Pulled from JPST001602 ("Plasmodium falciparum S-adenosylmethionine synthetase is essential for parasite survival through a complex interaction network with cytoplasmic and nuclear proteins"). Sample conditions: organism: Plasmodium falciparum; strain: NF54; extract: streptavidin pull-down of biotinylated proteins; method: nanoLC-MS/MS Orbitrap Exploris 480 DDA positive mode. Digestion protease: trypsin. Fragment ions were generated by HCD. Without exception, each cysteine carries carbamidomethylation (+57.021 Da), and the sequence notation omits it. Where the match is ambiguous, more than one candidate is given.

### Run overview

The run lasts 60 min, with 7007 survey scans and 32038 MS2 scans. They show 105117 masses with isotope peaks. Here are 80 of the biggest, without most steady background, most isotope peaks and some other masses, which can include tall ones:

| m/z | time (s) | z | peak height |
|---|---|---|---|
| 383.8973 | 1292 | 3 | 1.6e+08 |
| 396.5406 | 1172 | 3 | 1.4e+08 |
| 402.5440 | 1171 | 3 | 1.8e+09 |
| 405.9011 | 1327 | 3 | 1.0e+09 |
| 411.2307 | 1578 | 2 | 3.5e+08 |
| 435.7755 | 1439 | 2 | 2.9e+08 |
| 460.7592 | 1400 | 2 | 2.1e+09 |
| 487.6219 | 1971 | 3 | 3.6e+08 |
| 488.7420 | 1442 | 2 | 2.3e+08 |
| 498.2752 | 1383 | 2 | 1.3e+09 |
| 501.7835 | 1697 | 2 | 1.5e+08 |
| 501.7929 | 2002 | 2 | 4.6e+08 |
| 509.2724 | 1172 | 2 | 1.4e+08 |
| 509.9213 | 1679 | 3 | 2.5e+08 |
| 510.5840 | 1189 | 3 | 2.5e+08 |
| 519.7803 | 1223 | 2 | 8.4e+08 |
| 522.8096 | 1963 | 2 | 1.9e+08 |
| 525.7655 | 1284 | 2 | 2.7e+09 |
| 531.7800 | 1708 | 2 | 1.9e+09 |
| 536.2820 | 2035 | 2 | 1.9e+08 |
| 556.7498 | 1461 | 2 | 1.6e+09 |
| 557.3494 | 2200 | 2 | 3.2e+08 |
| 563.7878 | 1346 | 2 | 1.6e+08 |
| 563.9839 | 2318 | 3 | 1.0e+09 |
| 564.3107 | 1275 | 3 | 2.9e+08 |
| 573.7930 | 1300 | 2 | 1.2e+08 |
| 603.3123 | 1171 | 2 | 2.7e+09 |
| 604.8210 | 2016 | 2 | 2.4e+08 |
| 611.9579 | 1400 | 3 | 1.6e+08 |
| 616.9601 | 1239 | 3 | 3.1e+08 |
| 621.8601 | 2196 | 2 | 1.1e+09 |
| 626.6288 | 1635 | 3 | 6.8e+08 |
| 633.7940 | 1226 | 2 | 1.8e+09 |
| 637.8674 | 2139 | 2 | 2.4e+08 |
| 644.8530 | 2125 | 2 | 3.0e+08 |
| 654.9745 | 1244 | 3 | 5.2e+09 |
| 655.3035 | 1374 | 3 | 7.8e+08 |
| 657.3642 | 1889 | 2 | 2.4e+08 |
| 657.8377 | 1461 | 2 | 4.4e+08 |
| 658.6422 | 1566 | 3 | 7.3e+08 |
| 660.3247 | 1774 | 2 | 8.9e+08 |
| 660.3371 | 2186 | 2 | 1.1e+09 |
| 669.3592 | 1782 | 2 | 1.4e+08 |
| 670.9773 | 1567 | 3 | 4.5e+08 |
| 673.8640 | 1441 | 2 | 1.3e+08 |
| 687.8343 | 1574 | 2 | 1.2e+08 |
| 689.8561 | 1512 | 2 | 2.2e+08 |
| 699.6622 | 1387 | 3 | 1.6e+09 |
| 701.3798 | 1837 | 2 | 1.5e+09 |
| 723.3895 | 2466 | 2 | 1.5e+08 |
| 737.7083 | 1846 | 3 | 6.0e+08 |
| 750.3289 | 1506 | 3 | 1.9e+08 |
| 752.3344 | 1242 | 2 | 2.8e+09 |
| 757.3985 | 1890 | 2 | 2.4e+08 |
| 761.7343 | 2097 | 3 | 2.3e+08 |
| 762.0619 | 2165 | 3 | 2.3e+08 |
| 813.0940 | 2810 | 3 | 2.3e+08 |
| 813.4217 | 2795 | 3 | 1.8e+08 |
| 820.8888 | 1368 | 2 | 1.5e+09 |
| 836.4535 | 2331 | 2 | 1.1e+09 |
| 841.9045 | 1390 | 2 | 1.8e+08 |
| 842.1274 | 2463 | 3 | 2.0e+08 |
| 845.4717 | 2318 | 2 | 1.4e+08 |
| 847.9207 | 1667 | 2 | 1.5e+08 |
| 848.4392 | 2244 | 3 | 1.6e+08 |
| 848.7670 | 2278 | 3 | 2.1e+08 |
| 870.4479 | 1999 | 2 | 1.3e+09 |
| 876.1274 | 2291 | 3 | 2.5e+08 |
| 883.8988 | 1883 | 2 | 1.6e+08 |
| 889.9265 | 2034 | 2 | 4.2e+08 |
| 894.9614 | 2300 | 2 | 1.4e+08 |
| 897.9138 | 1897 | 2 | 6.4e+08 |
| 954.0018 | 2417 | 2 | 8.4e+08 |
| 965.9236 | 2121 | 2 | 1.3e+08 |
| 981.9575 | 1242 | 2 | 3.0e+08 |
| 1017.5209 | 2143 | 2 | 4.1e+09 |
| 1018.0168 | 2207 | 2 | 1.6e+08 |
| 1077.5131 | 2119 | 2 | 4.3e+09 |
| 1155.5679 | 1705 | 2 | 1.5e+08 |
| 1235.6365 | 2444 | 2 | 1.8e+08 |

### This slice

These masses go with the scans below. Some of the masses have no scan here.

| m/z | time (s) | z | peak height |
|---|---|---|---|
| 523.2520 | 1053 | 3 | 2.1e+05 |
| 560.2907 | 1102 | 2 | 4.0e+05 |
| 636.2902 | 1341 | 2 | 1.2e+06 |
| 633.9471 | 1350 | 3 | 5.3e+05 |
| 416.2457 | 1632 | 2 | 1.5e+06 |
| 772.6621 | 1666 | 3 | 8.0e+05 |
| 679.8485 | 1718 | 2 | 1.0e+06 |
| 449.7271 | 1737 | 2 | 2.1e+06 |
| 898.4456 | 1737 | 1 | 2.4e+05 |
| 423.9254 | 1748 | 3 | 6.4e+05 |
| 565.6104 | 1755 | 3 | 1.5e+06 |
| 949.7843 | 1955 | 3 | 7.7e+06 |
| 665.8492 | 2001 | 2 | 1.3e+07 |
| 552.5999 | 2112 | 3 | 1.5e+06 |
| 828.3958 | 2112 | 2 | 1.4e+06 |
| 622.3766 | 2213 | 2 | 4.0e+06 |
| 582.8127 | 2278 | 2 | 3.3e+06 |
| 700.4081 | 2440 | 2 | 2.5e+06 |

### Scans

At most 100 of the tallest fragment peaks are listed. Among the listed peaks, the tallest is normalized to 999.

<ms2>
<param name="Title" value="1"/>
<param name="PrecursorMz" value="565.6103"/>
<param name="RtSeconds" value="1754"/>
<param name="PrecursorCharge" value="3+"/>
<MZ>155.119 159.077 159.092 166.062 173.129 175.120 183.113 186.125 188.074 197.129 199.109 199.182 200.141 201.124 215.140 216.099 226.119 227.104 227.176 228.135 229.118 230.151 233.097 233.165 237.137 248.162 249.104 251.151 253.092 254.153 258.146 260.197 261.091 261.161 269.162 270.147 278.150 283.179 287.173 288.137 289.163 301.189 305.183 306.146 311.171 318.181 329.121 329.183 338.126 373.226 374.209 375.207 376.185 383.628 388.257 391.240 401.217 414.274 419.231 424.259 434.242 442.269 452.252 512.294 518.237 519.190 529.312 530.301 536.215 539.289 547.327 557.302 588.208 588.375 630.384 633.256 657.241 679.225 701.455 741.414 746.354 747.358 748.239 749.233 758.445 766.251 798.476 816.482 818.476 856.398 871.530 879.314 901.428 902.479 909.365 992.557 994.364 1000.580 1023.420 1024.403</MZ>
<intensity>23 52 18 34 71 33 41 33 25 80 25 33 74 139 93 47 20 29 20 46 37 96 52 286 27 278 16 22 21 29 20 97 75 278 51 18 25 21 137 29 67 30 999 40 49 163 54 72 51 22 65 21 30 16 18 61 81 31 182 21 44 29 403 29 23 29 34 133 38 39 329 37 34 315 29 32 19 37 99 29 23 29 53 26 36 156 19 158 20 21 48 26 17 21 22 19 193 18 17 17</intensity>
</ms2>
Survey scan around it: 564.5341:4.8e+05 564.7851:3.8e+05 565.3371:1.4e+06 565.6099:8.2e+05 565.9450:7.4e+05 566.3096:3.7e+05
Plausible peptides:
#1 KDDCCSLDIGGTLIK	99%
Labelled peaks: [(260.20, "y2"), (588.38, "y6"), (701.46, "y7"), (816.48, "y8"), (519.19, "b4"), (679.23, "b5"), (766.25, "b6"), (383.63, "b6++"), (994.36, "b8"), (798.48, "y8-H2O"), (226.12, "b2-H2O"), (227.10, "b2-NH3"), (748.24, "b6-H2O"), (749.23, "b6-NH3")]

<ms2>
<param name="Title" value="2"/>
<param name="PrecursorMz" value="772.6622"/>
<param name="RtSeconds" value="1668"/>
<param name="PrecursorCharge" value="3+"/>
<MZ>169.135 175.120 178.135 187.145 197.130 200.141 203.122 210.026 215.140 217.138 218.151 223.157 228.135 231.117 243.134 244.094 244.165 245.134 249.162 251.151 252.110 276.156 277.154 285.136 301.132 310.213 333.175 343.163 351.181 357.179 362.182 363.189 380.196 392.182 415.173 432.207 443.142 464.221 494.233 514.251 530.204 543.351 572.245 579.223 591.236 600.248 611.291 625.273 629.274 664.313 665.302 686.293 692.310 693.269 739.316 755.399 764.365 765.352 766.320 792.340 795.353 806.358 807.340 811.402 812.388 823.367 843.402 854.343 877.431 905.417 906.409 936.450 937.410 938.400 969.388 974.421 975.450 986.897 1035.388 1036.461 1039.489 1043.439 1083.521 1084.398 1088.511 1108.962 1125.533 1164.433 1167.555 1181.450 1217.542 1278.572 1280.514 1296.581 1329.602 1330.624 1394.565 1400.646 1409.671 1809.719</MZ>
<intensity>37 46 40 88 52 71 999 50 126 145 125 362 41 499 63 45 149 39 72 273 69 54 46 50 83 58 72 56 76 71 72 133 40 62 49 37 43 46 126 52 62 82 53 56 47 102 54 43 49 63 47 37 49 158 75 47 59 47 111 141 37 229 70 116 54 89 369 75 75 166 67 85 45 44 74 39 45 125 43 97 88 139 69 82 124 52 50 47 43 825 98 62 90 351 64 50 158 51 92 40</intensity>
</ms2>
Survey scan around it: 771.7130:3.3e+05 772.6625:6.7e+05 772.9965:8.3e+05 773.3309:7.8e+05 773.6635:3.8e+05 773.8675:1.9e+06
Plausible peptides:
#1 VMIYDYHNVPDDDNMMSEK	99%
Labelled peaks: [(276.16, "y2"), (363.19, "y3"), (494.23, "y4"), (625.27, "y5"), (739.32, "y6"), (854.34, "y7"), (1084.40, "y9"), (1181.45, "y10"), (591.24, "y10++"), (1280.51, "y11"), (1394.57, "y12"), (766.32, "y13++"), (1809.72, "y15"), (986.90, "y16++"), (1043.44, "y17++"), (1108.96, "y18++"), (231.12, "b2"), (1036.46, "b8"), (1164.43, "y10-NH3"), (1329.60, "b11-H2O"), (665.30, "b11-H2O++"), (203.12, "a2"), (351.18, "internal-HNV"), (392.18, "internal-IYD"), (415.17, "internal-YHN"), (443.14, "internal-PDDD"), (530.20, "internal-DYHN"), (579.22, "internal-YDYH")]

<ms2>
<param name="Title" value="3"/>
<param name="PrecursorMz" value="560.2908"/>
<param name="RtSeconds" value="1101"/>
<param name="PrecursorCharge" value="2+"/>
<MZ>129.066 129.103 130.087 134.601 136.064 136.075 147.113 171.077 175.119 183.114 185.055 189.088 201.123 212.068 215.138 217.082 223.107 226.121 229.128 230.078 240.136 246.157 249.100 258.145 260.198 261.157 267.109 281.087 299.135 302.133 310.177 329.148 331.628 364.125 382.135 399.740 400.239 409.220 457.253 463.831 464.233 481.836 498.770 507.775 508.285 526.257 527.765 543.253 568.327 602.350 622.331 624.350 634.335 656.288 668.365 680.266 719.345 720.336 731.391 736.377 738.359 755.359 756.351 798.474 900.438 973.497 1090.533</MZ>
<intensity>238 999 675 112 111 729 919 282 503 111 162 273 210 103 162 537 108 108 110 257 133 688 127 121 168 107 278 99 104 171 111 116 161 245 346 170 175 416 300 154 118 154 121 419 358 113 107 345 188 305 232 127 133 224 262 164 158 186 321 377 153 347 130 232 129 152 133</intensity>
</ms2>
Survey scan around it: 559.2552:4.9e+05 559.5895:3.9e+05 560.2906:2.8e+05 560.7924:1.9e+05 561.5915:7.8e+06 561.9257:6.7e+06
Plausible peptides: unidentified

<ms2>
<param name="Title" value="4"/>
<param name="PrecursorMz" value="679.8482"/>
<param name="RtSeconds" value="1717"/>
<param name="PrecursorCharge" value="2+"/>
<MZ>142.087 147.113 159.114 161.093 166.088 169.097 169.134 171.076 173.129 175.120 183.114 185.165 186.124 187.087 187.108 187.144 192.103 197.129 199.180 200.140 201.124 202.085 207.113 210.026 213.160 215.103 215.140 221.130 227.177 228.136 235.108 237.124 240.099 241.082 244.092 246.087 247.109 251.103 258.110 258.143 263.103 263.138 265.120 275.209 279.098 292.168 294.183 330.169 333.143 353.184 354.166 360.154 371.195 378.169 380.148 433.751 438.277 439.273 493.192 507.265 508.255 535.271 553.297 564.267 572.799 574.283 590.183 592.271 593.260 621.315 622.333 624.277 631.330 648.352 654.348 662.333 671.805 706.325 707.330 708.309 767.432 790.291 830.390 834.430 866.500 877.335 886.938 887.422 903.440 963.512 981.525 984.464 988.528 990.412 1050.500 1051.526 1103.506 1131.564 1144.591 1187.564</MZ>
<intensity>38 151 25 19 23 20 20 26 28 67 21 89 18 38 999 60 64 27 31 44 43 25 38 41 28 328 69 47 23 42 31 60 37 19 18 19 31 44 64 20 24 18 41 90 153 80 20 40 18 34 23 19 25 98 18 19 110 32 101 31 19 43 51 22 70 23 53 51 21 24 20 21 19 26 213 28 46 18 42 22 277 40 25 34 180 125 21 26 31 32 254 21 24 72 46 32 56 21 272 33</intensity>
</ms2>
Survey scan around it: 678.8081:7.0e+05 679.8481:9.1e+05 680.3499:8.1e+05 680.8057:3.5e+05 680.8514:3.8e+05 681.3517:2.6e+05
Plausible peptides:
#1 DVYDVLTDYKK	99%
Labelled peaks: [(147.11, "y1"), (275.21, "y2"), (438.28, "y3"), (553.30, "y4"), (654.35, "y5"), (767.43, "y6"), (866.50, "y7"), (433.75, "y7++"), (981.53, "y8"), (1144.59, "y9"), (572.80, "y9++"), (622.33, "y10++"), (215.10, "b2"), (378.17, "b3"), (493.19, "b4"), (963.51, "y8-H2O"), (360.15, "b3-H2O"), (187.11, "a2"), (185.17, "internal-VL-CO"), (187.14, "internal-LT-CO"), (197.13, "internal-LT-H2O"), (213.16, "internal-VL"), (215.14, "internal-LT"), (251.10, "internal-YD-CO"), (263.14, "internal-VY"), (279.10, "internal-YD"), (292.17, "internal-YK"), (330.17, "internal-LTD"), (380.15, "internal-TDY")]
Another precursor seems to contribute: YTITDQQHTDWITCVR, 3+, precursor 679.66. Ions: y1 175.12, b2 265.12, y5 648.35, y6 834.43, y8 1050.50, y9 1187.56

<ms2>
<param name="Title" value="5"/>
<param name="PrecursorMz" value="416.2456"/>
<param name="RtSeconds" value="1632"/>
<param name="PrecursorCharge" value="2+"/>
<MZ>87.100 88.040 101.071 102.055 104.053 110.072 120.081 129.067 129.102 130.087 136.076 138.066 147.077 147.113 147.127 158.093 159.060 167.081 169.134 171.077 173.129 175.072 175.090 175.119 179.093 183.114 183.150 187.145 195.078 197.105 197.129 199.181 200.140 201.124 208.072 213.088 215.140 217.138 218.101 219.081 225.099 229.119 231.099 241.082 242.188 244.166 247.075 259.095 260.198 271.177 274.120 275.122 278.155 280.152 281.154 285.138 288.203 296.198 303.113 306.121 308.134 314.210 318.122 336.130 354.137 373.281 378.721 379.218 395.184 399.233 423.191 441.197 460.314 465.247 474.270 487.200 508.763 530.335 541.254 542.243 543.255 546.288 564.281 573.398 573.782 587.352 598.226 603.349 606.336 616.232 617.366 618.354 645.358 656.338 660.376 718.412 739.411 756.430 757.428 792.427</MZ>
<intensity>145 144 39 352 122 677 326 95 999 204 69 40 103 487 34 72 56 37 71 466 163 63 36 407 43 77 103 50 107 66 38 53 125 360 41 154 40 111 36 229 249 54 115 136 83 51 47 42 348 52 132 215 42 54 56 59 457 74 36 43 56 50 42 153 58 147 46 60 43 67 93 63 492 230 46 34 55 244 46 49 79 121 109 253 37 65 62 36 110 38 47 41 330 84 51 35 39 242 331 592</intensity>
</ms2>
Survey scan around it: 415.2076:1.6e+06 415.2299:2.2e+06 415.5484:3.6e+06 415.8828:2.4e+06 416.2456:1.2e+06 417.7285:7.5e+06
Plausible peptides:
#1 EELSLLK	50%
#2 EEISLIK	50%
Labelled peaks for the first candidate: [(147.11, "y1"), (260.20, "y2"), (373.28, "y3"), (460.31, "y4"), (573.40, "y5"), (259.10, "b2"), (129.10, "y1-H2O"), (130.09, "y1-NH3"), (242.19, "y2-H2O"), (241.08, "b2-H2O"), (441.20, "b4-H2O"), (102.06, "a1"), (231.10, "a2")]

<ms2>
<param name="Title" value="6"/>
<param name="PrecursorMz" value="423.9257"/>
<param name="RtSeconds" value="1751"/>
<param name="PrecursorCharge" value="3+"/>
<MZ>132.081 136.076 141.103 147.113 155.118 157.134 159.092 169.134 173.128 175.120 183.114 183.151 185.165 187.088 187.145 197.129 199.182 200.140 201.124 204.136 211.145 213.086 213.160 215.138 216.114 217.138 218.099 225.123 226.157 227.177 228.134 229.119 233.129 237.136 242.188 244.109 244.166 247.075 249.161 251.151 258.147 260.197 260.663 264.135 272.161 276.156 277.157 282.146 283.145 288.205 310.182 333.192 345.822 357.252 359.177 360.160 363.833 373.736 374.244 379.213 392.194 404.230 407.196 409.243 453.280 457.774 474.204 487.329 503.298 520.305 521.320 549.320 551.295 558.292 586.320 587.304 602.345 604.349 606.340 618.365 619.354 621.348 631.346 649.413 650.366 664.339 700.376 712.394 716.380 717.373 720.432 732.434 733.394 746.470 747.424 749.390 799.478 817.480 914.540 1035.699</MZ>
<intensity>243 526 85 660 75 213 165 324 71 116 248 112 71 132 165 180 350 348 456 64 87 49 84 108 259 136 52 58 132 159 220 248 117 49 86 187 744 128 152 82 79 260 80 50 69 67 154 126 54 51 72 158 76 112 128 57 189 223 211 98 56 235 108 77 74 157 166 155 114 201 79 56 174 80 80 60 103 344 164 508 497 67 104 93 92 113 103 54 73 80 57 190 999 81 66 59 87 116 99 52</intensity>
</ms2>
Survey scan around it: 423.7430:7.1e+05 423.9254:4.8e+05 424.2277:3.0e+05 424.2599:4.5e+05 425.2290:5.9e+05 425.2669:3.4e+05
Plausible peptides:
#1 NLKPPSLYLPK	99%
Labelled peaks: [(147.11, "y1"), (244.17, "y2"), (357.25, "y3"), (520.31, "y4"), (260.66, "y4++"), (720.43, "y6"), (817.48, "y7"), (409.24, "y7++"), (914.54, "y8"), (457.77, "y8++"), (228.13, "b2"), (453.28, "b4"), (226.16, "y2-H2O"), (799.48, "y7-H2O"), (619.35, "b6-H2O"), (310.18, "b6-H2O++"), (732.43, "b7-H2O"), (200.14, "a2"), (264.14, "internal-PPS-H2O"), (282.15, "internal-PPS"), (558.29, "internal-PPSLY"), (136.08, "imm. Y")]

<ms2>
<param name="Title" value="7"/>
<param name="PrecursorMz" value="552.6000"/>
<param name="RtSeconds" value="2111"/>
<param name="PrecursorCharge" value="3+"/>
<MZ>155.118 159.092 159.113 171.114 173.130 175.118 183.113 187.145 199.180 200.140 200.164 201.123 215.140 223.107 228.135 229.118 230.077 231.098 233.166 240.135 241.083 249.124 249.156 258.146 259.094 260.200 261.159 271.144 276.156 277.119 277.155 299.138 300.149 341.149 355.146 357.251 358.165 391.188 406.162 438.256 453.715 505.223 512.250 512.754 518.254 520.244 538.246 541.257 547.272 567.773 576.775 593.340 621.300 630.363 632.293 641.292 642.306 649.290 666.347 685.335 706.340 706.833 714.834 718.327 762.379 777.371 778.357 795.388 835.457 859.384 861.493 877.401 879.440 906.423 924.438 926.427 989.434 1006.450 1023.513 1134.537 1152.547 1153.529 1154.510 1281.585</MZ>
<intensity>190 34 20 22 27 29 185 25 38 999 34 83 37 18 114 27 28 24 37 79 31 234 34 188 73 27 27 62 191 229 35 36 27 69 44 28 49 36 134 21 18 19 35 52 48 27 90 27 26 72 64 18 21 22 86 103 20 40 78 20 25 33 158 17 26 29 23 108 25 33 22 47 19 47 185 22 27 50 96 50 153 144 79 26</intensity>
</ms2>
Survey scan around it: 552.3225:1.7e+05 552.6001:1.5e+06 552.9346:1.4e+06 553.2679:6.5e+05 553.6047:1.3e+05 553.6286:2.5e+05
Plausible peptides:
#1 NIFEEVEEKFDEK	99%
Labelled peaks: [(276.16, "y2"), (391.19, "y3"), (538.25, "y4"), (666.35, "y5"), (795.39, "y6"), (924.44, "y7"), (1023.51, "y8"), (512.25, "y8++"), (1152.55, "y9"), (576.78, "y9++"), (1281.59, "y10"), (641.29, "y10++"), (714.83, "y11++"), (228.14, "b2"), (258.15, "y2-H2O"), (520.24, "y4-H2O"), (777.37, "y6-H2O"), (778.36, "y6-NH3"), (906.42, "y7-H2O"), (453.72, "y7-H2O++"), (1134.54, "y9-H2O"), (567.77, "y9-H2O++"), (632.29, "y10-H2O++"), (762.38, "y12-H2O++"), (200.14, "a2"), (201.12, "internal-EV-CO"), (229.12, "internal-EV"), (231.10, "internal-EE-CO"), (233.17, "internal-IF-CO"), (241.08, "internal-EE-H2O"), (249.12, "internal-FE-CO"), (259.09, "internal-EE"), (261.16, "internal-IF"), (277.12, "internal-FE"), (406.16, "internal-FEE")]

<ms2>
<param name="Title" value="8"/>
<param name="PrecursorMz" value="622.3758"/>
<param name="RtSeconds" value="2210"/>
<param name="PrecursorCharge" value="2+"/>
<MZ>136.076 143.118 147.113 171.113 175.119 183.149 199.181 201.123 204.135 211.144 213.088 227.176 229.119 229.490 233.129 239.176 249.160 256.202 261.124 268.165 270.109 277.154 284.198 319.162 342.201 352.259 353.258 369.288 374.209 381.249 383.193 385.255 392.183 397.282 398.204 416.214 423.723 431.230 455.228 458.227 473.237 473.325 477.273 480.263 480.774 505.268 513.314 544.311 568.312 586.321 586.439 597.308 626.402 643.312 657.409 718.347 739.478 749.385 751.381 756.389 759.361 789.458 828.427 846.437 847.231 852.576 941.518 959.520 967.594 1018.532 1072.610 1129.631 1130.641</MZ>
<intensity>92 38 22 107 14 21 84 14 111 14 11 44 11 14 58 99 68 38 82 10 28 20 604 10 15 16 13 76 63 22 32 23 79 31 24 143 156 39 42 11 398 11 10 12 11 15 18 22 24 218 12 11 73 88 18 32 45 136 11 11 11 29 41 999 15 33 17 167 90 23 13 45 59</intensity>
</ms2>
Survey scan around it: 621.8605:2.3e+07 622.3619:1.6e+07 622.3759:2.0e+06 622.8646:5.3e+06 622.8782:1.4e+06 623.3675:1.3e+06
Plausible peptides:
#1 IYDLILQPIR	90%
Labelled peaks: [(175.12, "y1"), (385.26, "y3"), (513.31, "y4"), (626.40, "y5"), (739.48, "y6"), (852.58, "y7"), (967.59, "y8"), (1130.64, "y9"), (277.15, "b2"), (392.18, "b3"), (505.27, "b4"), (249.16, "a2"), (477.27, "a4"), (136.08, "imm. Y")]
Another precursor seems to contribute: LGILPYLGPDGK, 2+, precursor 621.86. Ions: y1 147.11, b2 171.11, y2 204.14, b3 284.20, y3 319.16, b4 397.28, y4 416.21, y5 473.24, y6 586.32, y7 749.39, y8 846.44, y9 959.52, y10 1072.61, y11 1129.63

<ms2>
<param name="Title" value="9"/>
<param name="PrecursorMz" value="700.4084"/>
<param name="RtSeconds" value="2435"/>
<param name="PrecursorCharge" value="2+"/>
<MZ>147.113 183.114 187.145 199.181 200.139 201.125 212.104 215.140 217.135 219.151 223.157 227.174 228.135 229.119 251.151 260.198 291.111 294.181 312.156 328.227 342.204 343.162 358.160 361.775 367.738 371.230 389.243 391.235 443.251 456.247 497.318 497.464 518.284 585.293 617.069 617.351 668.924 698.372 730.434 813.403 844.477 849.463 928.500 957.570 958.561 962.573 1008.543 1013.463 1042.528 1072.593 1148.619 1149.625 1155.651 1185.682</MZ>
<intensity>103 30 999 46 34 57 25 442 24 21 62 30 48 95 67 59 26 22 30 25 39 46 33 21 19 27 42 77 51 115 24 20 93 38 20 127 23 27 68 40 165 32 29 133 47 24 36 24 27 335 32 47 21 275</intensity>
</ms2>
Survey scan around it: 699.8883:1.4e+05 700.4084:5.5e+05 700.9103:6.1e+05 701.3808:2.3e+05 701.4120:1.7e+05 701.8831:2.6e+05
Plausible peptides:
#1 TLIDLNIVEEIK	99%
Labelled peaks: [(147.11, "y1"), (260.20, "y2"), (389.24, "y3"), (518.28, "y4"), (617.35, "y5"), (730.43, "y6"), (844.48, "y7"), (957.57, "y8"), (1072.59, "y9"), (1185.68, "y10"), (215.14, "b2"), (328.23, "b3"), (443.25, "b4"), (371.23, "y3-H2O"), (187.15, "a2"), (199.18, "internal-LI-CO"), (200.14, "internal-LN-CO"), (201.13, "internal-ID-CO"), (227.17, "internal-LI"), (228.14, "internal-LN"), (229.12, "internal-ID"), (342.20, "internal-LID"), (343.16, "internal-DLN"), (358.16, "internal-VEE"), (456.25, "internal-IDLN")]

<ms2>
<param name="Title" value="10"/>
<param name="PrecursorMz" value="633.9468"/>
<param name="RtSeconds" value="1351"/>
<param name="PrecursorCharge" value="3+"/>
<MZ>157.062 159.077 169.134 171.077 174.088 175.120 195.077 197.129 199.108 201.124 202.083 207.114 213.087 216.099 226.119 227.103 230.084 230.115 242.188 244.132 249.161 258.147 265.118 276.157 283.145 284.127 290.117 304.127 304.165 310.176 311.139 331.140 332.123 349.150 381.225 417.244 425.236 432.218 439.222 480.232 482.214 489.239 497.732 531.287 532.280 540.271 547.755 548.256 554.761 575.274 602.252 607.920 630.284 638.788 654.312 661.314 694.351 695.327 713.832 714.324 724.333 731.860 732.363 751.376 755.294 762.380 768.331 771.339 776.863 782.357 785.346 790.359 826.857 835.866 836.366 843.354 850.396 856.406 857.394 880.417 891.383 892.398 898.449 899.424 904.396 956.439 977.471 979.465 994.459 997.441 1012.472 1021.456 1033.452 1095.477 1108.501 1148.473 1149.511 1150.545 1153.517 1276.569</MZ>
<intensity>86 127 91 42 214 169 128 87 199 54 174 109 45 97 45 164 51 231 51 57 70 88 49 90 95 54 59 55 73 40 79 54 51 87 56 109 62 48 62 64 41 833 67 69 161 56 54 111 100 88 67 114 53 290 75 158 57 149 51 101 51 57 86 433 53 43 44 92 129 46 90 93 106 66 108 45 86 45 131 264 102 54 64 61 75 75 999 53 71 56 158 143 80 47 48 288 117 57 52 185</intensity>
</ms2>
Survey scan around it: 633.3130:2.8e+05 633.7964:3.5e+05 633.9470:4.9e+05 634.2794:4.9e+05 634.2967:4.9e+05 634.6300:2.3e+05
Plausible peptides:
#1 TQENN(deam)YHNLMNTYEK	50%
#2 TQEN(deam)NYHNLMNTYEK	45%
Labelled peaks for the first candidate: [(276.16, "y2"), (439.22, "y3"), (540.27, "y4"), (654.31, "y5"), (785.35, "y6"), (898.45, "y7"), (1012.47, "y8"), (575.27, "y9++"), (714.32, "y11++"), (771.34, "y12++"), (835.87, "y13++"), (230.12, "b2"), (258.15, "y2-H2O"), (768.33, "y6-NH3"), (880.42, "y7-H2O"), (994.46, "y8-H2O"), (497.73, "y8-H2O++"), (826.86, "y13-H2O++"), (891.38, "y14-NH3++"), (213.09, "b2-NH3"), (836.37, "y13++ M+1")]

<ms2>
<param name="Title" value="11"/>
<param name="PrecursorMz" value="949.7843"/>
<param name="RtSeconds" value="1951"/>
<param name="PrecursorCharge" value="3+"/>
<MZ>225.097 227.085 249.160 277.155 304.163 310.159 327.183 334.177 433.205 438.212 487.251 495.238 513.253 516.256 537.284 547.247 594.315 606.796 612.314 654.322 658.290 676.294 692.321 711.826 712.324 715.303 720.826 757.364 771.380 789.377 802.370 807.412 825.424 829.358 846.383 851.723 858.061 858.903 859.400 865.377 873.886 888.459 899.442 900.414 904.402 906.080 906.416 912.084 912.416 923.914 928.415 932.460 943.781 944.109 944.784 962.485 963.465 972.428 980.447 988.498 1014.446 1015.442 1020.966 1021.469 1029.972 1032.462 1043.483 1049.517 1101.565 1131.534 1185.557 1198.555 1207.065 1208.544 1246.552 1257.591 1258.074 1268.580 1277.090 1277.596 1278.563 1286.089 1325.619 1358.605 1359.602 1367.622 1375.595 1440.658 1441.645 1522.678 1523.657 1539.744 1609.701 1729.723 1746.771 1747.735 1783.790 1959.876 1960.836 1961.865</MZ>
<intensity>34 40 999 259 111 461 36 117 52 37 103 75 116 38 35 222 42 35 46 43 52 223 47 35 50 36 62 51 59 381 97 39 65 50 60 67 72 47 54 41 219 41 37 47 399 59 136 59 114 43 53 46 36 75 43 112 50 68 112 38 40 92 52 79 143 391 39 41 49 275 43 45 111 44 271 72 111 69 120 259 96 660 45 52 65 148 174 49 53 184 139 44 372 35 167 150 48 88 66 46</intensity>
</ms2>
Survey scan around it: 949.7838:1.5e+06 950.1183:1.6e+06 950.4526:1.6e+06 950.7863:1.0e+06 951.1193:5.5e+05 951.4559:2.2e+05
Plausible peptides:
#1 IYGTK(bio)VNVHSFEDVQDLENEER	90%
Labelled peaks: [(304.16, "y2"), (433.21, "y3"), (547.25, "y4"), (676.29, "y5"), (789.38, "y6"), (904.40, "y7"), (1032.46, "y8"), (1131.53, "y9"), (1246.55, "y10"), (1375.60, "y11"), (1522.68, "y12"), (1609.70, "y13"), (1746.77, "y14"), (873.89, "y14++"), (1959.88, "y16"), (980.45, "y16++"), (1207.07, "y18++"), (1257.59, "y19++"), (1286.09, "y20++"), (1367.62, "y21++"), (912.08, "y21+++"), (277.16, "b2"), (334.18, "b3"), (888.46, "b6"), (1101.57, "b8"), (858.90, "b13++"), (1029.97, "b16++"), (658.29, "y5-H2O"), (1014.45, "y8-H2O"), (1015.44, "y8-NH3"), (1729.72, "y14-NH3"), (865.38, "y14-NH3++"), (1198.56, "y18-NH3++"), (1277.09, "y20-H2O++"), (1277.60, "y20-NH3++"), (1358.61, "y21-H2O++"), (771.38, "b5-H2O"), (654.32, "b10-H2O++"), (899.44, "b14-H2O++"), (963.47, "b15-H2O++"), (1020.97, "b16-H2O++"), (1021.47, "b16-NH3++"), (249.16, "a2"), (943.78, "p-H2O+++"), (944.11, "p-NH3+++"), (225.10, "internal-HS"), (438.21, "internal-NVHS"), (495.24, "internal-GTK(bio)-H2O"), (513.25, "internal-GTK(bio)"), (859.40, "b13++ M+1"), (912.42, "y21+++ M+1")]

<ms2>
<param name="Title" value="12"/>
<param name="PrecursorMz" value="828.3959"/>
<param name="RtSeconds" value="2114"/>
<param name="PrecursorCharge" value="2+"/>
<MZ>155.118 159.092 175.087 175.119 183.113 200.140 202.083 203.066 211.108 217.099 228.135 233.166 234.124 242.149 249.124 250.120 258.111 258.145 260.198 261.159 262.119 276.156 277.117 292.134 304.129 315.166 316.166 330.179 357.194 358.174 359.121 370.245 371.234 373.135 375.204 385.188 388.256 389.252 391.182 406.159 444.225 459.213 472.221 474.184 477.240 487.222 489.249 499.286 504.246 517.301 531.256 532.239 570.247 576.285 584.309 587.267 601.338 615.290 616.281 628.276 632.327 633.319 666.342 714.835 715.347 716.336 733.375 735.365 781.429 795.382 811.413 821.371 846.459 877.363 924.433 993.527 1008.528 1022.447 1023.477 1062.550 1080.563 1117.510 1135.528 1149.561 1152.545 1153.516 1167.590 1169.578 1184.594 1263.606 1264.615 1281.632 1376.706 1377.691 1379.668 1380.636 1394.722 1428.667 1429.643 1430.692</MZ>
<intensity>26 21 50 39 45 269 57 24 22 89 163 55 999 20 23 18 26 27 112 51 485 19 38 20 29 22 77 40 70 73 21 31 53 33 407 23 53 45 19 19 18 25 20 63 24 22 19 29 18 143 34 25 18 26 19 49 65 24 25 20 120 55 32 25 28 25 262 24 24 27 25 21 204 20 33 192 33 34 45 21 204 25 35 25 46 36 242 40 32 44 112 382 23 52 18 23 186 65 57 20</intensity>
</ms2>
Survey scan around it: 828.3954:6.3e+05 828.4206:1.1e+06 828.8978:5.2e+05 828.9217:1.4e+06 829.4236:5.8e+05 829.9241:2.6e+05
Same neutral mass as scan 7, at another charge and at about the same time. The peaks in common include scan 7's b2, y2, y3, y5, y7, y9 and y11++.
Plausible peptides:
#1 NIFEEVEEKFDEK	99%
Labelled peaks: [(276.16, "y2"), (391.18, "y3"), (666.34, "y5"), (924.43, "y7"), (1152.55, "y9"), (1428.67, "y11"), (714.84, "y11++"), (228.14, "b2"), (375.20, "b3"), (504.25, "b4"), (1380.64, "b11"), (258.15, "y2-H2O"), (1135.53, "y9-NH3"), (211.11, "b2-NH3"), (357.19, "b3-H2O"), (358.17, "b3-NH3"), (487.22, "b4-NH3"), (200.14, "a2")]
Another precursor seems to contribute: NFLNSSFLTDEQIK, 2+, precursor 828.42. Ions: y2 260.20, b2 262.12, y3 388.26, b4 489.25, y4 517.30, y5 632.33, y6 733.38, y7 846.46, y8 993.53, y9 1080.56, y10 1167.59, y11 1281.63, y12 1394.72

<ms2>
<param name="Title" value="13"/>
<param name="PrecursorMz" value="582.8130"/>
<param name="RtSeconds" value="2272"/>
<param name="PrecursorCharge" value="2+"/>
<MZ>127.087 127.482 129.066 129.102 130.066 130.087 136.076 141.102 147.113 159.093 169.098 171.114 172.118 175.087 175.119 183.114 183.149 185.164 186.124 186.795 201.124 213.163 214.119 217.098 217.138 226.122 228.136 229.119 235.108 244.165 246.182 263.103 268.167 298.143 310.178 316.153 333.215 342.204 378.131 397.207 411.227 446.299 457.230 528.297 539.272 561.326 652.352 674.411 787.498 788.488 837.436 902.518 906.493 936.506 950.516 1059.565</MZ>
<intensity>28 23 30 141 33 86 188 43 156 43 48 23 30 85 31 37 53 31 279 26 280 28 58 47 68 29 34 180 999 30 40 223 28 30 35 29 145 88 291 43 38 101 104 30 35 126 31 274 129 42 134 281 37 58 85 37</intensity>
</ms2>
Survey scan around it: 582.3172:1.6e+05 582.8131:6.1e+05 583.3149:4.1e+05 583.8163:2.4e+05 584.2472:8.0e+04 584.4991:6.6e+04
Plausible peptides:
#1 DFDIIDISVK	99%
Labelled peaks: [(147.11, "y1"), (246.18, "y2"), (333.22, "y3"), (446.30, "y4"), (561.33, "y5"), (674.41, "y6"), (787.50, "y7"), (902.52, "y8"), (263.10, "b2"), (378.13, "b3"), (129.10, "y1-H2O"), (130.09, "y1-NH3"), (235.11, "a2"), (183.11, "internal-IS-H2O"), (201.12, "internal-IS"), (229.12, "internal-DI"), (298.14, "internal-DIS-H2O"), (316.15, "internal-DIS"), (342.20, "internal-DII"), (457.23, "internal-DIID")]

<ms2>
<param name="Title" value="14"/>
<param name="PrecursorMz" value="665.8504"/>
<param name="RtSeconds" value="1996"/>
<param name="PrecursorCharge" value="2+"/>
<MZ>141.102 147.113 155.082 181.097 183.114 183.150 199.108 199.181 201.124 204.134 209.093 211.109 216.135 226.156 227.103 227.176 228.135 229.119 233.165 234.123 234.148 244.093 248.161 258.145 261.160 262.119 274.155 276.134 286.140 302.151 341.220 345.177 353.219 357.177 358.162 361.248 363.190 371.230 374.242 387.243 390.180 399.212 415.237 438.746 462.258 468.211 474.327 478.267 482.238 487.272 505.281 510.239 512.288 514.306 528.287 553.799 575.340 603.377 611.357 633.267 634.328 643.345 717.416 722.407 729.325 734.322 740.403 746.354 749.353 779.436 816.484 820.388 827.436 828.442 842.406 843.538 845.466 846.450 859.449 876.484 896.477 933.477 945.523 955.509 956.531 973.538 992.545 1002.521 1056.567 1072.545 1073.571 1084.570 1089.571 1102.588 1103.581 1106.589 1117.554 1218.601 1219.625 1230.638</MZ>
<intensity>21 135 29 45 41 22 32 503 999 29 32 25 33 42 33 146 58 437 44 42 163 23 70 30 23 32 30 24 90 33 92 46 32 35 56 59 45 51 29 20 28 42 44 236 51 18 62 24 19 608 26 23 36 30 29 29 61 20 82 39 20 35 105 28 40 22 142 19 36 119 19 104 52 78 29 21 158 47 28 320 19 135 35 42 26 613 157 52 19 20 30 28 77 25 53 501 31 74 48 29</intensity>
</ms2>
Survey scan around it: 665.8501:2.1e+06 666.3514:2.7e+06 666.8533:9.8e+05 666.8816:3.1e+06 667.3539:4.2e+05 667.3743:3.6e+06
Plausible peptides:
#1 DLEPPGFLVESK	99%
Labelled peaks: [(147.11, "y1"), (234.15, "y2"), (363.19, "y3"), (462.26, "y4"), (575.34, "y5"), (722.41, "y6"), (779.44, "y7"), (876.48, "y8"), (438.75, "y8++"), (973.54, "y9"), (487.27, "y9++"), (1102.59, "y10"), (229.12, "b2"), (358.16, "b3"), (216.14, "y2-H2O"), (345.18, "y3-H2O"), (859.45, "y8-NH3"), (478.27, "y9-H2O++"), (1084.57, "y10-H2O"), (211.11, "b2-H2O"), (201.12, "a2"), (155.08, "internal-PG"), (199.11, "internal-EP-CO"), (209.09, "internal-EP-H2O"), (227.10, "internal-EP"), (233.17, "internal-FL-CO"), (261.16, "internal-FL"), (302.15, "internal-PGF"), (415.24, "internal-PGFL"), (512.29, "internal-PPGFL"), (514.31, "internal-PGFLV"), (611.36, "internal-PPGFLV"), (643.35, "internal-PGFLVE")]

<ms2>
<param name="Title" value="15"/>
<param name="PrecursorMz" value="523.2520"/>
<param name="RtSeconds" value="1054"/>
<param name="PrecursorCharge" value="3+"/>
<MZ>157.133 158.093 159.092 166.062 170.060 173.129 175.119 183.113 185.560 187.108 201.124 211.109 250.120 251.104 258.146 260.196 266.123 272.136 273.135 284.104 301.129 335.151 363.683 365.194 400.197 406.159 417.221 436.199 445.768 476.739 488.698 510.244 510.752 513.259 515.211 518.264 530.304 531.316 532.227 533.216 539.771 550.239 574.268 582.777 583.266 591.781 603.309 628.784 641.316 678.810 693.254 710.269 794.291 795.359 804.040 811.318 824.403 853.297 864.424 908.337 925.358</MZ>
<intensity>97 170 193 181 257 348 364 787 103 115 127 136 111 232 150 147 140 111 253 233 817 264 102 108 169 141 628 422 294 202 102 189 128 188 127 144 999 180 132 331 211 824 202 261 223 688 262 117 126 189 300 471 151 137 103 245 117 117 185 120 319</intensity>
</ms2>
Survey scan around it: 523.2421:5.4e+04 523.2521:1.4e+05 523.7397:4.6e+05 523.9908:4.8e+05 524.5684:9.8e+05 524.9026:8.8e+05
Plausible peptides:
#1 NIHGCDNNIIQNR	99%
Labelled peaks: [(175.12, "y1"), (417.22, "y3"), (530.30, "y4"), (365.19, "b3"), (811.32, "b7"), (406.16, "b7++"), (925.36, "b8"), (158.09, "y1-NH3"), (272.14, "y2-NH3"), (400.20, "y3-NH3"), (211.11, "b2-NH3"), (794.29, "b7-NH3"), (908.34, "b8-NH3")]

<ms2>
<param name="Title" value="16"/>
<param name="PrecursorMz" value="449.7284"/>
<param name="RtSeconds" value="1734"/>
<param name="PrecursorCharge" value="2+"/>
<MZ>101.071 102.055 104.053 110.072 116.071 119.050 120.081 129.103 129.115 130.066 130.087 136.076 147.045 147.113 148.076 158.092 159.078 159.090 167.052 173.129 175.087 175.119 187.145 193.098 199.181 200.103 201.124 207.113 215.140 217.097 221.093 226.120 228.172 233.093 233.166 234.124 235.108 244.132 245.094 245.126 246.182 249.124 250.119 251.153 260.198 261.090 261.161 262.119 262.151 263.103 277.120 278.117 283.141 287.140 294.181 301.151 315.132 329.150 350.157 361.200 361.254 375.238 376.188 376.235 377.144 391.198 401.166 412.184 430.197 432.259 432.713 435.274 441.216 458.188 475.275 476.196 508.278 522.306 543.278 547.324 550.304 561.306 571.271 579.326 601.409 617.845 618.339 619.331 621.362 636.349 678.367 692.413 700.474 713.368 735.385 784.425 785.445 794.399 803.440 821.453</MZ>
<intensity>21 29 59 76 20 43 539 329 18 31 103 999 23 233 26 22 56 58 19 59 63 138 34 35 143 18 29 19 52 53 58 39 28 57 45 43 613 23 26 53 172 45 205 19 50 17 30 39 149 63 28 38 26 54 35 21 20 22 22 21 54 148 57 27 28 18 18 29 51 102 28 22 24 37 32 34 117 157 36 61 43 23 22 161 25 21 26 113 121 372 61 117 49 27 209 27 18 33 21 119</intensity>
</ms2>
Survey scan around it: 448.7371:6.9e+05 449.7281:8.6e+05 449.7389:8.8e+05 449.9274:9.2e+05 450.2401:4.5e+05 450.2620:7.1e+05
Plausible peptides:
#1 DFNFISR	95%
Labelled peaks: [(175.12, "y1"), (262.15, "y2"), (375.24, "y3"), (522.31, "y4"), (636.35, "y5"), (263.10, "b2"), (377.14, "b3"), (158.09, "y1-NH3"), (245.13, "y2-NH3"), (618.34, "y5-H2O"), (245.09, "b2-H2O"), (235.11, "a2"), (441.22, "p-NH3++"), (120.08, "imm. F"), (129.12, "imm. R")]
Another precursor seems to contribute: NYLFDVK, 2+, precursor 449.74. Ions: y1 147.11, y2 246.18, b3 391.20, y4 508.28, y5 621.36, y6 784.43

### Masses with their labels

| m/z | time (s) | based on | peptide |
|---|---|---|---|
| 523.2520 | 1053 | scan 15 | NIHGCDNNIIQNR |
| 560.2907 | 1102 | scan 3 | unlabelled |
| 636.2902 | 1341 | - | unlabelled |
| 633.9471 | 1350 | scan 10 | TQENN(deam)YHNLMNTYEK (site uncertain) |
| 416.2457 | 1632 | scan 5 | EELSLLK (I or L uncertain) |
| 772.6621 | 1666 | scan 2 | VMIYDYHNVPDDDNMMSEK |
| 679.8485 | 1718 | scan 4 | DVYDVLTDYKK |
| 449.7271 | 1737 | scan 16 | DFNFISR |
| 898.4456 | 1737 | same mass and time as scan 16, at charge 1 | DFNFISR |
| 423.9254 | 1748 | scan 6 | NLKPPSLYLPK |
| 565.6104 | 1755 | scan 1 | KDDCCSLDIGGTLIK |
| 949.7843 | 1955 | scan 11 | IYGTK(bio)VNVHSFEDVQDLENEER |
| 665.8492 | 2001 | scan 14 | DLEPPGFLVESK |
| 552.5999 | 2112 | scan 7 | NIFEEVEEKFDEK |
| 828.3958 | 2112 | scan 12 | NIFEEVEEKFDEK |
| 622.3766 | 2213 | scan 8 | IYDLILQPIR |
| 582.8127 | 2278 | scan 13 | DFDIIDISVK |
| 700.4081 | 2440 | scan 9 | TLIDLNIVEEIK |